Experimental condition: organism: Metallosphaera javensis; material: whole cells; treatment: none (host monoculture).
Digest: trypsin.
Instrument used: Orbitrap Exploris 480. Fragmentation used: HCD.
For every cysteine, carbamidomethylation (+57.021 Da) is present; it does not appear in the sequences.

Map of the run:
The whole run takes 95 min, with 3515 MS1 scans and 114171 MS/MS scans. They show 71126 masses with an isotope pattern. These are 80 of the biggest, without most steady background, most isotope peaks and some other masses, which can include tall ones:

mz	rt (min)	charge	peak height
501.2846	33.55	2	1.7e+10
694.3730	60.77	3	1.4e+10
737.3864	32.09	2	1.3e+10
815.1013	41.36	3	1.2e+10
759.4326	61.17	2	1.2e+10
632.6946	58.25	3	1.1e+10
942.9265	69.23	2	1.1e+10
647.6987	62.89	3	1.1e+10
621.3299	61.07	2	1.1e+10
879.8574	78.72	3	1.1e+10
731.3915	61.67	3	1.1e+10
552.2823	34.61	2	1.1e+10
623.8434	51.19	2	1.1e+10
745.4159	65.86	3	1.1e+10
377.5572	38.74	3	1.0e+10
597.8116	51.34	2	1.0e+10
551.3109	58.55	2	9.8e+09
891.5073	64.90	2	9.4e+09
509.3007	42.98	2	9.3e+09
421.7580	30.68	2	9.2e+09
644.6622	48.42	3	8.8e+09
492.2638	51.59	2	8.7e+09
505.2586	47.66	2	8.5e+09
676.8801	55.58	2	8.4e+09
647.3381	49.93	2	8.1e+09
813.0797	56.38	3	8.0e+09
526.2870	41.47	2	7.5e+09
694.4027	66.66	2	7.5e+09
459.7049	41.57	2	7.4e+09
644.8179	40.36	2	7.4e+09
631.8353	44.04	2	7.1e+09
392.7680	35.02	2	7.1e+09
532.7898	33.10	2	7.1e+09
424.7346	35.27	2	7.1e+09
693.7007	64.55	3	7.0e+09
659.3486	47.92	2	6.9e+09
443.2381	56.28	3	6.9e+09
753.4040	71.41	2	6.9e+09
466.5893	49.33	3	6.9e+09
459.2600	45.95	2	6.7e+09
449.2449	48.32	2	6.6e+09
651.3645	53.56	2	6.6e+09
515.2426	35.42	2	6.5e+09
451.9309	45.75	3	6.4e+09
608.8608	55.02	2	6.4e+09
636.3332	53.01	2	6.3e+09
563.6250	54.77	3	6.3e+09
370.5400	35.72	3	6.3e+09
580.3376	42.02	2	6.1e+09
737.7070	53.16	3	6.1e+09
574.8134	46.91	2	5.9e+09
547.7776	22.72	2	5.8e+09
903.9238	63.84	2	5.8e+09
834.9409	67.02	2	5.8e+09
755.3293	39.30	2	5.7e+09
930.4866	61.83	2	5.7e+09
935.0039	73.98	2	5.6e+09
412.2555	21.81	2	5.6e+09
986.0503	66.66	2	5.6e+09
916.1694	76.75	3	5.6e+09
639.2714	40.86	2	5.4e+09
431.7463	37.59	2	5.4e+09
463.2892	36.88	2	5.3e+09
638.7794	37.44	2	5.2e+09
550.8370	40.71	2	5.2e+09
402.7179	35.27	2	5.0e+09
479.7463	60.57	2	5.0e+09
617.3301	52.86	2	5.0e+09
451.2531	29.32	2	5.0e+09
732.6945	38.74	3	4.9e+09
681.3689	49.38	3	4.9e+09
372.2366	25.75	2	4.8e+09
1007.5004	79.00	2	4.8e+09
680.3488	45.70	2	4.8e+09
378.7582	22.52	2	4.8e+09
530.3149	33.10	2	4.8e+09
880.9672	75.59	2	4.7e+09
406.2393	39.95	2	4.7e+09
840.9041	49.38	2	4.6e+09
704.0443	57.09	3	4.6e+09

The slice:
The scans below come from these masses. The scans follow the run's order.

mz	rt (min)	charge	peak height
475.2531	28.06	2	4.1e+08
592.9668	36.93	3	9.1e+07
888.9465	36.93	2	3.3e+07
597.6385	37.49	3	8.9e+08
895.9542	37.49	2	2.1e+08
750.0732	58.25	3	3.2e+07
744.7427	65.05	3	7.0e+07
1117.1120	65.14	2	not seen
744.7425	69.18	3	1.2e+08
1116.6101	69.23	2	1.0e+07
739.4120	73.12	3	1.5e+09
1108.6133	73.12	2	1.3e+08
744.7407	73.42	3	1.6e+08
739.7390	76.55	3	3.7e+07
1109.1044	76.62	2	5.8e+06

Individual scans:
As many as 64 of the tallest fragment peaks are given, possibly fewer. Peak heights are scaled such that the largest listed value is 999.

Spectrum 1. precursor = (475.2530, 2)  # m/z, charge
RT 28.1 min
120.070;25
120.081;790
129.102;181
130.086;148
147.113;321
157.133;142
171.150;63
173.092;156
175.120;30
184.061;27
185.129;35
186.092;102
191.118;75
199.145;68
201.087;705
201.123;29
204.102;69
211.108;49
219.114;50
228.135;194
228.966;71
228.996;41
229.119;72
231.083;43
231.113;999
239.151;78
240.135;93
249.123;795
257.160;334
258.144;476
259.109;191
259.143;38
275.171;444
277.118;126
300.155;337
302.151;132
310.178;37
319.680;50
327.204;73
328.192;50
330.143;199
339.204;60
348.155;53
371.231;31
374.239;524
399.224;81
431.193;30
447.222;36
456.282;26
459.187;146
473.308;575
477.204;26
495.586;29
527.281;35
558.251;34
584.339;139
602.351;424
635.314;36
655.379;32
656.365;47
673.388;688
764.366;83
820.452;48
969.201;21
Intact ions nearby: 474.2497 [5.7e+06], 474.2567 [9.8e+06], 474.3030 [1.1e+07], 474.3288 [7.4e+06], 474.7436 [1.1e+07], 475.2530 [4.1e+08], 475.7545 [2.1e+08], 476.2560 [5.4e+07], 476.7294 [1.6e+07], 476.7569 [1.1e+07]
What each peak is: none made
Leading candidate: unidentified

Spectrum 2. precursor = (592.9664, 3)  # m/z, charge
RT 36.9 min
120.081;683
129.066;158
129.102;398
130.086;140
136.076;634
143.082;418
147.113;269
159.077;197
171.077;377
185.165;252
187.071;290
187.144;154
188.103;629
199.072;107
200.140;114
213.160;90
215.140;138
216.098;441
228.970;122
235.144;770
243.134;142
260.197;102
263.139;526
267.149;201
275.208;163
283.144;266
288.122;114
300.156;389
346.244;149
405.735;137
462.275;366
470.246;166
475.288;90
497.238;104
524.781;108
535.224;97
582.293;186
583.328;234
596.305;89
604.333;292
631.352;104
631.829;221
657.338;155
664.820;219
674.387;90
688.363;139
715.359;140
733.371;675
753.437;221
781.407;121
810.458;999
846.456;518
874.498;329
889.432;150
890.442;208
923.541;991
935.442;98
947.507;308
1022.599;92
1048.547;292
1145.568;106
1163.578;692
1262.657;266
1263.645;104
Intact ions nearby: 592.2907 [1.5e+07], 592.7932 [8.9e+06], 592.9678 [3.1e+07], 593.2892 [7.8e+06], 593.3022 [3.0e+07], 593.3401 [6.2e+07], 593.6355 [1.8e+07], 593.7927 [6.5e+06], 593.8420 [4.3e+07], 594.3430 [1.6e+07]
What each peak is:
y1 147.113
y2 275.208
y3 346.244
y4 475.288
y5 604.333
y6 733.371
y7 846.456
y8 947.507
y9 1048.547
y9^2 524.781
y10 1163.578
y10^2 582.293
y11 1262.657
y11^2 631.829
y12^2 688.363
y14^2 781.407
b2 216.098
y1-H2O 129.102
y1-NH3 130.086
y6-H2O 715.359
y10-H2O 1145.568
b2-NH3 199.072
b5-H2O 497.238
b6-H2O 596.305
a2 188.103
int GEL 300.156
Leading candidate: NTGELVDTTIEEEAKK (very strong)
Apparently also in the isolation window: YVIGGILSHAR [z=2] - b2 263.139, y4 470.246, y5 583.328, y7 753.437, y8 810.458, y9 923.541

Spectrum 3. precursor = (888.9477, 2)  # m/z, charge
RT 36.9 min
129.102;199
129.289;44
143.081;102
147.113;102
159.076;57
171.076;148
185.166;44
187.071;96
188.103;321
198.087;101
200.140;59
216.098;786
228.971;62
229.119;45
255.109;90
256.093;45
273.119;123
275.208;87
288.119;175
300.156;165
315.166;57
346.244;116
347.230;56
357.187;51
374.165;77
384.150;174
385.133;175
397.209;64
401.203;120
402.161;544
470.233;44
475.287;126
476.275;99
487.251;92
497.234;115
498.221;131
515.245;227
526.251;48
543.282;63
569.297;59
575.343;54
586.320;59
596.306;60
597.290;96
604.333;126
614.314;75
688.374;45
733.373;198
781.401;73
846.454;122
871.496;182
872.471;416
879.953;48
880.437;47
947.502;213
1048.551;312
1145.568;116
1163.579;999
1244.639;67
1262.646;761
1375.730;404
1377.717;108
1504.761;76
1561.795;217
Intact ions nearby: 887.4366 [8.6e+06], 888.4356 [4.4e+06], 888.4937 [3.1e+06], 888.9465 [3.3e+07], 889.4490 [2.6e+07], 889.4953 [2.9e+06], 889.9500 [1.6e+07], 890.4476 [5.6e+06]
The same neutral mass as scan 2, in a different charge state and at about the same time. Shared peaks include scan 2's y6, y7, y8, y9, y10, y11, y12^2 and y14^2.
What each peak is:
y1 147.113
y2 275.208
y3 346.244
y4 475.287
y5 604.333
y6 733.373
y7 846.454
y8 947.502
y9 1048.551
y10 1163.579
y11 1262.646
y12 1375.730
y12^2 688.374
y13 1504.761
y14 1561.795
y14^2 781.401
b2 216.098
b3 273.119
b4 402.161
b5 515.245
b6 614.314
y1-H2O 129.102
y5-H2O 586.320
y10-H2O 1145.568
y11-H2O 1244.639
b2-H2O 198.087
b3-H2O 255.109
b3-NH3 256.093
b4-H2O 384.150
b4-NH3 385.133
b5-H2O 497.234
b5-NH3 498.221
b6-H2O 596.306
b6-NH3 597.290
a2 188.103
a4 374.165
a5 487.251
p-NH3^2 880.437
int TG 159.076
int GE 187.071
int AK 200.140
int TGE 288.119
int GEL 300.156
int TGEL 401.203
Leading candidate: NTGELVDTTIEEEAKK (very strong)

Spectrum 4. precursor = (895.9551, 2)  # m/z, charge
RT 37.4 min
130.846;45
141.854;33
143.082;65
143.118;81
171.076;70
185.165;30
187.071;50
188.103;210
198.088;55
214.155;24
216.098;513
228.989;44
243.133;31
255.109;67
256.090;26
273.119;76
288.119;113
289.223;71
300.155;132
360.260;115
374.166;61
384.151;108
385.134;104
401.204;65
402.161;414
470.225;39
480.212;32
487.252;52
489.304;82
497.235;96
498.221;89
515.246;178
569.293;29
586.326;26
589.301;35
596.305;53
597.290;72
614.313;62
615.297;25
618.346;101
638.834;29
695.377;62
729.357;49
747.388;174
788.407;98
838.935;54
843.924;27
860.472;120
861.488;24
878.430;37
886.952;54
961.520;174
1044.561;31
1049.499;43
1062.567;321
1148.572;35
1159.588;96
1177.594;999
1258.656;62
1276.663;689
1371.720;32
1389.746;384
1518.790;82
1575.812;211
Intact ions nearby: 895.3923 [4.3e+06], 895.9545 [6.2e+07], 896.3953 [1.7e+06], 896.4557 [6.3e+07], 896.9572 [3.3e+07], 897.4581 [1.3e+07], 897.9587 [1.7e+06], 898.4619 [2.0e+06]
Against scan 3, this peptide measures about 14.01 Da heavier. Recurring here: that scan's b2, b3, b4, b5 and b6. Shifted by that mass: that scan's y2 to 289.223, y3 to 360.260, y4 to 489.304, y5 to 618.346, y6 to 747.388.
What each peak is:
y2 289.223
y3 360.260
y4 489.304
y5 618.346
y6 747.388
y7 860.472
y8 961.520
y9 1062.567
y10 1177.594
y10^2 589.301
y11 1276.663
y11^2 638.834
y12 1389.746
y12^2 695.377
y13 1518.790
y14 1575.812
y14^2 788.407
y15^2 838.935
b2 216.098
b3 273.119
b4 402.161
b5 515.246
b6 614.313
y1-H2O 143.118
y9-H2O 1044.561
y10-H2O 1159.588
y11-H2O 1258.656
b2-H2O 198.088
b3-H2O 255.109
b3-NH3 256.090
b4-H2O 384.151
b4-NH3 385.134
b5-H2O 497.235
b5-NH3 498.221
b6-H2O 596.305
b6-NH3 597.290
a2 188.103
a4 374.166
a5 487.252
p-H2O^2 886.952
int GE 187.071
int EL 243.133
int TGE 288.119
int GEL 300.155
int TGEL 401.204
Leading candidate: NTGELVDTTIEEEAKK[Methyl] (weak); alternatively NTGELVDTTIEEEAK[Methyl]K (weak)
These differ only in where the modification sits.

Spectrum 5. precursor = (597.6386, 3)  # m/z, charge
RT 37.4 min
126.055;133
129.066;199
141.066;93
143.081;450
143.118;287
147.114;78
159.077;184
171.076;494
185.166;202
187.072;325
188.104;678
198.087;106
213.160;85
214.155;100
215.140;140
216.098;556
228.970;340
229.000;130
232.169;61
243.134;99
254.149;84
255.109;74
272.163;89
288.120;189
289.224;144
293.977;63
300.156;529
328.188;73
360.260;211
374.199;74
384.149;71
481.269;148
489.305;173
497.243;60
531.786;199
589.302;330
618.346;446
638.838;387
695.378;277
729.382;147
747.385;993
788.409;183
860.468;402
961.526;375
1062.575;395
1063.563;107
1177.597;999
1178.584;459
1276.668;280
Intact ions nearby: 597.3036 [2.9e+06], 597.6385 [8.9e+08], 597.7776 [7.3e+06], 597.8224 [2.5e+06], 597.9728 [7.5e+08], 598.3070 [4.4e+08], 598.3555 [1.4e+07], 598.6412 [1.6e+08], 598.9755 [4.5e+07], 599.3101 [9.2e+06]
Against scan 3, this peptide measures about 14.01 Da heavier. Shared peaks include scan 3's b2 and y1. Shifted by that mass: that scan's y2 to 289.224, y3 to 360.260, y4 to 489.305, y5 to 618.346, y6 to 747.385.
What each peak is:
y1 147.114
y2 289.224
y3 360.260
y4 489.305
y5 618.346
y6 747.385
y6^2 374.199
y7 860.468
y8 961.526
y8^2 481.269
y9 1062.575
y9^2 531.786
y10 1177.597
y10^2 589.302
y11 1276.668
y11^2 638.838
y12^2 695.378
y14^2 788.409
b2 216.098
y6-H2O 729.382
b2-H2O 198.087
b3-H2O 255.109
b4-H2O 384.149
b5-H2O 497.243
a2 188.104
int TG-H2O 141.066
int TG 159.077
int LV-CO 185.166
int GE 187.072
int LV 213.160
int AK[Methyl] 214.155
int TI 215.140
int EL 243.134
int TGE 288.120
int GEL 300.156
int LVD 328.188
Leading candidate: NTGELVDTTIEEEAK[Methyl]K (weak); alternatively NTGELVDTTIEEEAKK[Methyl] (very weak)
These differ only in where the modification sits.

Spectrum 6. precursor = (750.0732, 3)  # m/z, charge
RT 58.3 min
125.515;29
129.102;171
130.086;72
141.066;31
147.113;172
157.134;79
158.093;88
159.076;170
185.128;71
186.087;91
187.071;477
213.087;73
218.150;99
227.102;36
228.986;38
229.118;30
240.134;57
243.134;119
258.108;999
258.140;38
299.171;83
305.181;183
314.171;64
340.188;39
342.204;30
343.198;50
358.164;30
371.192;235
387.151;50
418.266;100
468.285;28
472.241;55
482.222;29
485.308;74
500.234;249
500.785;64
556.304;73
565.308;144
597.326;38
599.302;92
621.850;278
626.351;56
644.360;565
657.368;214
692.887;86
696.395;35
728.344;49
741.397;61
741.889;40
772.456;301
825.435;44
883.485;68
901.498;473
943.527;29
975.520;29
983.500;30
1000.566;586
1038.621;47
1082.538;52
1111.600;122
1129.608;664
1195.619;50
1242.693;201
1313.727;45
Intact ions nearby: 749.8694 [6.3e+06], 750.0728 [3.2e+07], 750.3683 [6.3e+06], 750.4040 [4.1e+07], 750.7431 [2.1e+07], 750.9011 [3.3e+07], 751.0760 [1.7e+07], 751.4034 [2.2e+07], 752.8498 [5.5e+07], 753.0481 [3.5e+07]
What each peak is:
y1 147.113
y4 485.308
y9 1038.621
y17^2 975.520
b2 186.087
b3 299.171
y1-H2O 129.102
y1-NH3 130.086
y4-NH3 468.285
y5-NH3 597.326
y17-CH4SO^2 943.527
a2 158.093
Leading candidate: NAIFAAM[Oxidation]LM[Oxidation]SKPTLLEPLQK (strong)

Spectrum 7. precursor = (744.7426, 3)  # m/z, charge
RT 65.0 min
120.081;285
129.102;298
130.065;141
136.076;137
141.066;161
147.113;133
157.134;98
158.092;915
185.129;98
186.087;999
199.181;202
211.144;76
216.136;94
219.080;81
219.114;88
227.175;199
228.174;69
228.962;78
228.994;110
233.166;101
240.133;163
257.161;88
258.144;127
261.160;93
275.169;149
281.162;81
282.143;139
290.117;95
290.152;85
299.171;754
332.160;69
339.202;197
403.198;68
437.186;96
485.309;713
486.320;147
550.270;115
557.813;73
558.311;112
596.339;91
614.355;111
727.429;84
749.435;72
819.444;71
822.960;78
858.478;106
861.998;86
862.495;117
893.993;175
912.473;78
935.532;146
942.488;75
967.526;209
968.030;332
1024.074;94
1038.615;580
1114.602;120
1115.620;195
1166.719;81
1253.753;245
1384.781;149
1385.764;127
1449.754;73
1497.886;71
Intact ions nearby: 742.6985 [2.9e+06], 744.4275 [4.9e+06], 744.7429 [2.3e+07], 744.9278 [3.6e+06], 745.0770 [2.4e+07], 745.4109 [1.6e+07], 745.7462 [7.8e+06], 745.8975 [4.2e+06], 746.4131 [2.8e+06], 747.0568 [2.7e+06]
Relative to scan 6, the neutral mass is about 15.99 Da lighter. Recurring here: that scan's b2, b3, y1, y4 and y9. Shifted by that mass, divided by the ion's charge: that scan's y17^2 to 967.526.
What each peak is:
y1 147.113
y2 275.169
y4 485.309
y5 614.355
y6 727.429
y9 1038.615
y10 1166.719
y11 1253.753
y12 1384.781
y13 1497.886
y13^2 749.435
y14^2 822.960
y15^2 858.478
y16^2 893.993
y17^2 967.526
y18^2 1024.074
b2 186.087
b3 299.171
y1-H2O 129.102
y2-H2O 257.161
y2-NH3 258.144
y5-H2O 596.339
y16-CH4SO^2 861.998
y17-CH4SO^2 935.532
b3-H2O 281.162
b3-NH3 282.143
a2 158.092
int AI-CO 157.134
int AI 185.129
int LL-CO 199.181
int PL 211.144
int SK 216.136
int AM[Oxidation] 219.080
int FA 219.114
int LL 227.175
int IF-CO 233.166
int IF 261.160
int AAM[Oxidation] 290.117
int FAA 290.152
int PLQ 339.202
int AAM[Oxidation]L 403.198
int FAAM[Oxidation] 437.186
F immonium 120.081
y16-CH4SO^2 isotope 862.495
y17^2 isotope 968.030
Leading candidate: NAIFAAM[Oxidation]LMSKPTLLEPLQK (very strong)

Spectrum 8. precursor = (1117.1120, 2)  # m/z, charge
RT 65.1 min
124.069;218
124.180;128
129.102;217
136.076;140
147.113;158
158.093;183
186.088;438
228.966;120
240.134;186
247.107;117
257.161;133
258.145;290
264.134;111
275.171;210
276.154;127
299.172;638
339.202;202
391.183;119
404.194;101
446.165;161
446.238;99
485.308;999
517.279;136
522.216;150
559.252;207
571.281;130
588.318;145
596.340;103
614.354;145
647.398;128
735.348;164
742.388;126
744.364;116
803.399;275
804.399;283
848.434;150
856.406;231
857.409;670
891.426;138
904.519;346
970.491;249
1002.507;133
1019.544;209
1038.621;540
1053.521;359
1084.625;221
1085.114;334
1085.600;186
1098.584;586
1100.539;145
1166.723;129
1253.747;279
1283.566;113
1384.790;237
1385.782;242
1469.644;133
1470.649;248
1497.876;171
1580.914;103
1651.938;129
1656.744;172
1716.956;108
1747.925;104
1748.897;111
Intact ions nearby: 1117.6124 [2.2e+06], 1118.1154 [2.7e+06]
What each peak is:
y1 147.113
y2 275.171
y4 485.308
y5 614.354
y9 1038.621
y10 1166.723
y11 1253.747
y12 1384.790
y13 1497.876
b2 186.088
b3 299.172
b4 446.238
b5 517.279
b6 588.318
b7 735.348
b8 848.434
b16 1747.925
y1-H2O 129.102
y2-H2O 257.161
y2-NH3 258.145
y5-H2O 596.340
y14-CH4SO 1580.914
y15-CH4SO 1651.938
b6-NH3 571.281
b10-CH4SO 1002.507
a2 158.093
int PLQ 339.202
y12 isotope 1385.782
Leading candidate: NAIFAAM[Oxidation]LMSKPTLLEPLQK as its M+1 isotope (very strong)

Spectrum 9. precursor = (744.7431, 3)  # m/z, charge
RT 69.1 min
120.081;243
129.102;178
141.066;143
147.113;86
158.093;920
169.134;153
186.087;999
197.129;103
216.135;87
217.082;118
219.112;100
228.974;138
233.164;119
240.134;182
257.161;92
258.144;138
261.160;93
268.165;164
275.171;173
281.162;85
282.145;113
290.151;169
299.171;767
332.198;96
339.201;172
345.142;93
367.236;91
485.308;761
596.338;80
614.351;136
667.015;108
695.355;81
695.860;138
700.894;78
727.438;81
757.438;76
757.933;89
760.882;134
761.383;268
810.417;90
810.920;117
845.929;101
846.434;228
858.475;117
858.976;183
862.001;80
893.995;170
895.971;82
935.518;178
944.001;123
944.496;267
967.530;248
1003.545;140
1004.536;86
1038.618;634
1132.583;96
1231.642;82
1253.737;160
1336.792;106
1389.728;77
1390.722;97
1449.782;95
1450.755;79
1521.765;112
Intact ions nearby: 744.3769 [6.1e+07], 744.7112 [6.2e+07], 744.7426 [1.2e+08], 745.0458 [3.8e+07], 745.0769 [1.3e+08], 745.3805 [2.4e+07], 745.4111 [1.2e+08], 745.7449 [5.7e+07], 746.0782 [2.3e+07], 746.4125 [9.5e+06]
Same precursor as scan 7, but 4 min later. A modification may sit on another residue here, which would move the fragments between the two sites. Recurring here: that scan's y4, y5, y6, y9, y11, y15^2, y16^2 and y17^2.
What each peak is:
y1 147.113
y2 275.171
y4 485.308
y5 614.351
y6 727.438
y9 1038.618
y11 1253.737
y12^2 700.894
y13^2 757.438
y15^2 858.475
y16^2 893.995
y17^2 967.530
b2 186.087
b3 299.171
y1-H2O 129.102
y2-H2O 257.161
y2-NH3 258.144
y5-H2O 596.338
y12-CH4SO 1336.792
y16-CH4SO^2 862.001
b3-H2O 281.162
b3-NH3 282.145
a2 158.093
int SK 216.135
int FA 219.112
int IF-CO 233.164
int IF 261.160
int FAA 290.151
int AIF 332.198
int PLQ 339.201
F immonium 120.081
y15^2 isotope 858.976
Leading candidate: NAIFAAMLM[Oxidation]SKPTLLEPLQK (very strong)

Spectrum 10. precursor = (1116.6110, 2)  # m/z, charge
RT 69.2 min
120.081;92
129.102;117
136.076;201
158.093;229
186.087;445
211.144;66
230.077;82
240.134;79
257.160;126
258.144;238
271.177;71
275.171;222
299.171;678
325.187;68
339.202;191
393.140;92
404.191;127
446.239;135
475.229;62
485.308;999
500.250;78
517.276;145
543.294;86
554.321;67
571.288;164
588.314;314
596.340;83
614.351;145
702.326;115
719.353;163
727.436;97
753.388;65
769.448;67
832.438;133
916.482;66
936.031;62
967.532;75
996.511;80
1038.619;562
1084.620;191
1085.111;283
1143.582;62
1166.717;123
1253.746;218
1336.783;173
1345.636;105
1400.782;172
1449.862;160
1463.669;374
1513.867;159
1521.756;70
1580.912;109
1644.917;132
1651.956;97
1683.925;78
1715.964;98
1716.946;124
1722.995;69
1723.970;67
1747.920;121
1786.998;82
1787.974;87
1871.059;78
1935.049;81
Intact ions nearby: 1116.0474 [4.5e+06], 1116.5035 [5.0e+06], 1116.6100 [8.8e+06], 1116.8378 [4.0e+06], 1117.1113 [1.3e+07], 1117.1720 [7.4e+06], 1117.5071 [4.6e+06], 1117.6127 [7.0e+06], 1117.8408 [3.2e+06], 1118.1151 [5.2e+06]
The same neutral mass as scan 9, at another charge and at about the same time. Shared peaks include scan 9's b3, y2, y4, y5, y6, y9, y11 and y17^2.
What each peak is:
y2 275.171
y4 485.308
y5 614.351
y6 727.436
y9 1038.619
y10 1166.717
y11 1253.746
y12 1400.782
y13 1513.867
y14 1644.917
y17^2 967.532
b2 186.087
b3 299.171
b4 446.239
b5 517.276
b6 588.314
b7 719.353
b8 832.438
b16 1747.920
y1-H2O 129.102
y2-H2O 257.160
y2-NH3 258.144
y5-H2O 596.340
y12-CH4SO 1336.783
y13-CH4SO 1449.862
y14-CH4SO 1580.912
b5-NH3 500.250
b6-NH3 571.288
b7-NH3 702.326
b16-CH4SO 1683.925
a2 158.093
a3 271.177
int PL 211.144
int PLQ 339.202
int PTLLE 554.321
F immonium 120.081
Leading candidate: NAIFAAMLM[Oxidation]SKPTLLEPLQK (very strong)

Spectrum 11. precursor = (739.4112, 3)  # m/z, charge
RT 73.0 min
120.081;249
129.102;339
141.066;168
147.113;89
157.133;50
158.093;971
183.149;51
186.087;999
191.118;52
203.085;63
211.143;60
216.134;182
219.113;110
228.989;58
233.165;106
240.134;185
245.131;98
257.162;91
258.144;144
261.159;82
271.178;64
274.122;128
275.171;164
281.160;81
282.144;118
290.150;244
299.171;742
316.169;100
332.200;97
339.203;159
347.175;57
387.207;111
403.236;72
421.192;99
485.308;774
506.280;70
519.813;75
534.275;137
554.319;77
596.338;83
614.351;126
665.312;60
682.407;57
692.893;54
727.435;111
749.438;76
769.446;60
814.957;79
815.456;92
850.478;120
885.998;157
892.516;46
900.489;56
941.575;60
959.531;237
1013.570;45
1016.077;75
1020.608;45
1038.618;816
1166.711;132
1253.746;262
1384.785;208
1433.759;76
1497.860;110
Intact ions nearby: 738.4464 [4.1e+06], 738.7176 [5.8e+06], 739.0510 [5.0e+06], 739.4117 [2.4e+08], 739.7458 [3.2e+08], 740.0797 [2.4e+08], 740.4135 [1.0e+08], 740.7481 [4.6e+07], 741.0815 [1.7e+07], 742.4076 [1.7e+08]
Compared with scan 7, this peptide measures about 15.99 Da lighter. Shared peaks include scan 7's y5, y6, y9, y10, y11, y12, y13 and y13^2. Shifted by that mass, divided by the ion's charge: scan 7's y14^2 to 814.957, y15^2 to 850.478, y16^2 to 885.998, y17^2 to 959.531, y18^2 to 1016.077.
What each peak is:
y1 147.113
y2 275.171
y4 485.308
y5 614.351
y6 727.435
y8 941.575
y9 1038.618
y9^2 519.813
y10 1166.711
y11 1253.746
y12 1384.785
y12^2 692.893
y13 1497.860
y13^2 749.438
y14^2 814.957
y15^2 850.478
y16^2 885.998
y17^2 959.531
y18^2 1016.077
b2 186.087
b3 299.171
y1-H2O 129.102
y2-H2O 257.162
y2-NH3 258.144
y5-H2O 596.338
y9-H2O 1020.608
b3-H2O 281.160
b3-NH3 282.144
a2 158.093
a3 271.178
int PL-CO 183.149
int FA-CO 191.118
int AM 203.085
int PL 211.143
int SK 216.134
int FA 219.113
int IF-CO 233.165
int ML 245.131
int IF 261.159
int AAM 274.122
int FAA 290.150
int AML 316.169
int AIF 332.200
int PLQ 339.203
int MSK 347.175
int AAML 387.207
int AIFA 403.236
int FAAM 421.192
int PTLLE 554.319
F immonium 120.081
y14^2 isotope 815.456
Leading candidate: NAIFAAMLMSKPTLLEPLQK (very strong)

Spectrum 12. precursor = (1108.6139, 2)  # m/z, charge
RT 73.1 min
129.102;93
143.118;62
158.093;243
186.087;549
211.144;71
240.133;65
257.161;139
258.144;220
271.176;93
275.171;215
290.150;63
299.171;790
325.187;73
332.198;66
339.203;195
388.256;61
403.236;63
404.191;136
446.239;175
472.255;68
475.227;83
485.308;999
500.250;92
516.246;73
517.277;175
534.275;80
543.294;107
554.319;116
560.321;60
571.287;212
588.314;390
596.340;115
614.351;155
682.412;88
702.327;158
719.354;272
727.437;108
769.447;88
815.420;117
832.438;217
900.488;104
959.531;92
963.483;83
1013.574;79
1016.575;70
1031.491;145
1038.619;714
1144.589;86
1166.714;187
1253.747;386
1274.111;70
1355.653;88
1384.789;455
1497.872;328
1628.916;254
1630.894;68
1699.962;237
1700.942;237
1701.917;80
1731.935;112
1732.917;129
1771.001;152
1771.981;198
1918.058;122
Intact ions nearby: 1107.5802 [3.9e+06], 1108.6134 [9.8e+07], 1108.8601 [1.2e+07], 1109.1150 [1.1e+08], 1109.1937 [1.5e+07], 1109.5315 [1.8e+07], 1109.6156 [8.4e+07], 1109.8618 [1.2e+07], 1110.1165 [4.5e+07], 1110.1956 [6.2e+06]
Same neutral mass as scan 11, at another charge and at about the same time. Recurring here: scan 11's y5, y6, y9, y10, y11, y12, y13 and y17^2.
What each peak is:
y2 275.171
y3 388.256
y4 485.308
y5 614.351
y6 727.437
y9 1038.619
y10 1166.714
y11 1253.747
y12 1384.789
y13 1497.872
y14 1628.916
y15 1699.962
y16 1771.001
y17 1918.058
y17^2 959.531
b2 186.087
b3 299.171
b4 446.239
b5 517.277
b6 588.314
b7 719.354
b8 832.438
b9 963.483
y1-H2O 129.102
y2-H2O 257.161
y2-NH3 258.144
y5-H2O 596.340
b5-NH3 500.250
b6-NH3 571.287
b7-NH3 702.327
b8-NH3 815.420
a2 158.093
a3 271.176
a6 560.321
int PL 211.144
int FAA 290.150
int AIF 332.198
int PLQ 339.203
int AIFA 403.236
int PTLLE 554.319
Leading candidate: NAIFAAMLMSKPTLLEPLQK (very strong)

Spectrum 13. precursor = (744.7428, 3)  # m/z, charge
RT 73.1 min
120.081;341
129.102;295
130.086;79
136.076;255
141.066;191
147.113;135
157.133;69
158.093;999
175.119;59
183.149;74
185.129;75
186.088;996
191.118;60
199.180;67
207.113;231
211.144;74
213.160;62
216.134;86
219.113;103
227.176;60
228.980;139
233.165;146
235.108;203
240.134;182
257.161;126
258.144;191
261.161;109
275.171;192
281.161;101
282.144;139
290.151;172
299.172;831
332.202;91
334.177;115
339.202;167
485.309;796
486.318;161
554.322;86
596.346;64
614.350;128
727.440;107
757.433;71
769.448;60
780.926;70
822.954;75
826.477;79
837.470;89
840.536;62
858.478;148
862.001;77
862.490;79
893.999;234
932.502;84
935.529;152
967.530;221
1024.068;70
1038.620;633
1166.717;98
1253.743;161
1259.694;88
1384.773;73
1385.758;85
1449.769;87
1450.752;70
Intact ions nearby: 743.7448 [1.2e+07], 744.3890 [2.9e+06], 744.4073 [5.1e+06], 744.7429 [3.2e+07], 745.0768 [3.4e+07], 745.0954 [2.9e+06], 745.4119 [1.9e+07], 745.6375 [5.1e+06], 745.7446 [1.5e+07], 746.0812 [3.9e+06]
The same precursor as scan 7, but 8 min later. A modification may sit on another residue here, which would move the fragments between the two sites. The peaks in common include scan 7's y9, y10, y11, y14^2, y15^2, y16^2, y17^2 and y18^2.
What each peak is:
y1 147.113
y2 275.171
y4 485.309
y5 614.350
y6 727.440
y9 1038.620
y10 1166.717
y11 1253.743
y13^2 757.433
y14^2 822.954
y15^2 858.478
y16^2 893.999
y17^2 967.530
y18^2 1024.068
b2 186.088
b3 299.172
y1-H2O 129.102
y1-NH3 130.086
y2-H2O 257.161
y2-NH3 258.144
y5-H2O 596.346
y15-CH4SO^2 826.477
y16-CH4SO^2 862.001
y17-CH4SO^2 935.529
b3-H2O 281.161
b3-NH3 282.144
a2 158.093
int AI-CO 157.133
int PL-CO 183.149
int AI 185.129
int FA-CO 191.118
int LL-CO 199.180
int PL 211.144
int SK 216.134
int FA 219.113
int LL 227.176
int IF-CO 233.165
int IF 261.161
int FAA 290.151
int PLQ 339.202
int PTLLE 554.322
F immonium 120.081
Leading candidate: NAIFAAMLM[Oxidation]SKPTLLEPLQK (weak); alternatively NAIFAAM[Oxidation]LMSKPTLLEPLQK (weak)
These differ only in where the modification sits.

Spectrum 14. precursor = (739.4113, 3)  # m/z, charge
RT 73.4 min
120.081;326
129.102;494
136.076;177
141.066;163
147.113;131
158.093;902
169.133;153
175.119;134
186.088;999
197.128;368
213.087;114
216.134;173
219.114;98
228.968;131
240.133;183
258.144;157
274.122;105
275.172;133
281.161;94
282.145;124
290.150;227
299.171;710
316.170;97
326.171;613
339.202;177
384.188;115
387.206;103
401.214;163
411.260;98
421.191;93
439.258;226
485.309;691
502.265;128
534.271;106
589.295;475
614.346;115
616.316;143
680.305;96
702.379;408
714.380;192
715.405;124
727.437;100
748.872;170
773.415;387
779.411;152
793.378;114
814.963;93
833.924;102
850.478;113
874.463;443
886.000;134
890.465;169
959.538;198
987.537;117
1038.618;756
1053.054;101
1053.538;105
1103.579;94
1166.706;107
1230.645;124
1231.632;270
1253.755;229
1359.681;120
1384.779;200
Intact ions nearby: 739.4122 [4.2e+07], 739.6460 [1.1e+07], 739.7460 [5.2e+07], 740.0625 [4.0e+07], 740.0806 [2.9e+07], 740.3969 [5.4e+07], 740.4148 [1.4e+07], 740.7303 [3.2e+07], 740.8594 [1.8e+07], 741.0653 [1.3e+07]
Same precursor as scan 11 and at about the same time. Recurring here: that scan's y9, y10, y11, y12, y14^2, y15^2, y16^2 and y17^2.
What each peak is:
y1 147.113
y2 275.172
y4 485.309
y5 614.346
y6 727.437
y9 1038.618
y10 1166.706
y11 1253.755
y12 1384.779
y14^2 814.963
y15^2 850.478
y16^2 886.000
y17^2 959.538
b2 186.088
b3 299.171
y1-H2O 129.102
y2-NH3 258.144
b3-H2O 281.161
b3-NH3 282.145
b13-NH3 1359.681
a2 158.093
int SK 216.134
int FA 219.114
int AAM 274.122
int FAA 290.150
int AML 316.170
int PLQ 339.202
int AAML 387.206
int FAAM 421.191
F immonium 120.081
Leading candidate: NAIFAAMLMSKPTLLEPLQK (very strong)

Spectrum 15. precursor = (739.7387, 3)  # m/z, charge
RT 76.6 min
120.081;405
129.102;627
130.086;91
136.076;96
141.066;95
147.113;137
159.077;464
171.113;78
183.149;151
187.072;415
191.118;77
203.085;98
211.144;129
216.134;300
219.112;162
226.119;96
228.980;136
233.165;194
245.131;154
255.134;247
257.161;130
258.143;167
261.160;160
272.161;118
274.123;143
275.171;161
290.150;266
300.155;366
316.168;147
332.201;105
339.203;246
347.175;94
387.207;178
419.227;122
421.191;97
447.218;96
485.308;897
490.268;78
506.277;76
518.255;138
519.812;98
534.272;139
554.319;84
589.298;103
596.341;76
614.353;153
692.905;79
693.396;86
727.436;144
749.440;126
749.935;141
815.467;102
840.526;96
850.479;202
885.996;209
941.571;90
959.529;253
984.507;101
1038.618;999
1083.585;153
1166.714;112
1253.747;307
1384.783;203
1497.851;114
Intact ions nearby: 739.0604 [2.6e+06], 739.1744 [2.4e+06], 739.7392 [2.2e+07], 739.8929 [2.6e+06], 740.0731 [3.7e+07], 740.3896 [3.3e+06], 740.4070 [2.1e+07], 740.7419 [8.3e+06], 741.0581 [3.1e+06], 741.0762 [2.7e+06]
Relative to scan 12, the neutral mass is about 0.98 Da heavier. The peaks in common include that scan's y4, y5, y6, y9, y10, y11, y12 and y17^2. Moved by the same mass: that scan's b2 to 187.072, b3 to 300.155, b4 to 447.218, b5 to 518.255, b6 to 589.298.
What each peak is:
y1 147.113
y2 275.171
y4 485.308
y5 614.353
y6 727.436
y7 840.526
y8 941.571
y9 1038.618
y9^2 519.812
y10 1166.714
y11 1253.747
y12 1384.783
y12^2 692.905
y13^2 749.440
y15^2 850.479
y16^2 885.996
y17^2 959.529
b2 187.072
b3 300.155
b4 447.218
b5 518.255
b6 589.298
y1-H2O 129.102
y1-NH3 130.086
y2-H2O 257.161
y2-NH3 258.143
y5-H2O 596.341
a2 159.077
a3 272.161
a4 419.227
a5 490.268
int PL-CO 183.149
int FA-CO 191.118
int AM 203.085
int PL 211.144
int SK 216.134
int FA 219.112
int IF-CO 233.165
int ML 245.131
int IF 261.160
int AAM 274.123
int FAA 290.150
int AML 316.168
int PLQ 339.203
int MSK 347.175
int AAML 387.207
int FAAM 421.191
int PTLLE 554.319
F immonium 120.081
Leading candidate: N[Deamidated]AIFAAMLMSKPTLLEPLQK (very strong)

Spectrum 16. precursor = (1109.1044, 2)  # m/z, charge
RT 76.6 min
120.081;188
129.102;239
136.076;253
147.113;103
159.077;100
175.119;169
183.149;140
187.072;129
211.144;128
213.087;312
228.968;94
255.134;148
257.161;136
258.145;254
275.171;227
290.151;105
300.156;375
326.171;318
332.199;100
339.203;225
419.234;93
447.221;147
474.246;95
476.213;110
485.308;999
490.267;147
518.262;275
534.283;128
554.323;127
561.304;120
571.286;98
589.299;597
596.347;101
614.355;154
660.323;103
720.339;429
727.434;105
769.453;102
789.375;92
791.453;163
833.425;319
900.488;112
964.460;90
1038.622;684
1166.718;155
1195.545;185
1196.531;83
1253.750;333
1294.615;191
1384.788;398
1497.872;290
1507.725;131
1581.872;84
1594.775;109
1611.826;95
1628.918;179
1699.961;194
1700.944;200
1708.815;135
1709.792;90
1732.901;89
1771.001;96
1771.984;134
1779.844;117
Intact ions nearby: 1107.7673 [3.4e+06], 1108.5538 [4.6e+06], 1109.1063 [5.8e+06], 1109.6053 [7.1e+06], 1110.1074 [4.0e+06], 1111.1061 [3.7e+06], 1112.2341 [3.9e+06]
Same neutral mass as scan 15, in a different charge state and at about the same time. The peaks in common include scan 15's y2, y4, y5, y6, y9, y10, y11 and y12.
What each peak is:
y1 147.113
y2 275.171
y4 485.308
y5 614.355
y6 727.434
y9 1038.622
y10 1166.718
y11 1253.750
y12 1384.788
y13 1497.872
y14 1628.918
y15 1699.961
y16 1771.001
b2 187.072
b3 300.156
b4 447.221
b5 518.262
b6 589.299
b7 720.339
b8 833.425
b9 964.460
b16 1732.901
y1-H2O 129.102
y2-H2O 257.161
y2-NH3 258.145
y5-H2O 596.347
b6-H2O 571.286
a2 159.077
a5 490.267
a6 561.304
int PL-CO 183.149
int PL 211.144
int FAA 290.151
int AIF 332.199
int PLQ 339.203
int PTLLE 554.323
F immonium 120.081
Leading candidate: N[Deamidated]AIFAAMLMSKPTLLEPLQK (very strong)

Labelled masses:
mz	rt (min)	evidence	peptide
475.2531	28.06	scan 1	unlabelled
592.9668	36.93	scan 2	NTGELVDTTIEEEAKK
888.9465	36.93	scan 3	NTGELVDTTIEEEAKK
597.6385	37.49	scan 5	NTGELVDTTIEEEAK[Methyl]K (site uncertain)
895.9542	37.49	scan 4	NTGELVDTTIEEEAKK[Methyl] (site uncertain)
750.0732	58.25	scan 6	NAIFAAM[Oxidation]LM[Oxidation]SKPTLLEPLQK
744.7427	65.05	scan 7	NAIFAAM[Oxidation]LMSKPTLLEPLQK
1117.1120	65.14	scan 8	NAIFAAM[Oxidation]LMSKPTLLEPLQK as its M+1 isotope
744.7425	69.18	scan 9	NAIFAAMLM[Oxidation]SKPTLLEPLQK
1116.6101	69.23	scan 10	NAIFAAMLM[Oxidation]SKPTLLEPLQK
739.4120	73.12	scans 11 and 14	NAIFAAMLMSKPTLLEPLQK
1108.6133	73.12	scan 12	NAIFAAMLMSKPTLLEPLQK
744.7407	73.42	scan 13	NAIFAAMLM[Oxidation]SKPTLLEPLQK (site uncertain)
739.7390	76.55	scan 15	N[Deamidated]AIFAAMLMSKPTLLEPLQK
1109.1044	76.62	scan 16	N[Deamidated]AIFAAMLMSKPTLLEPLQK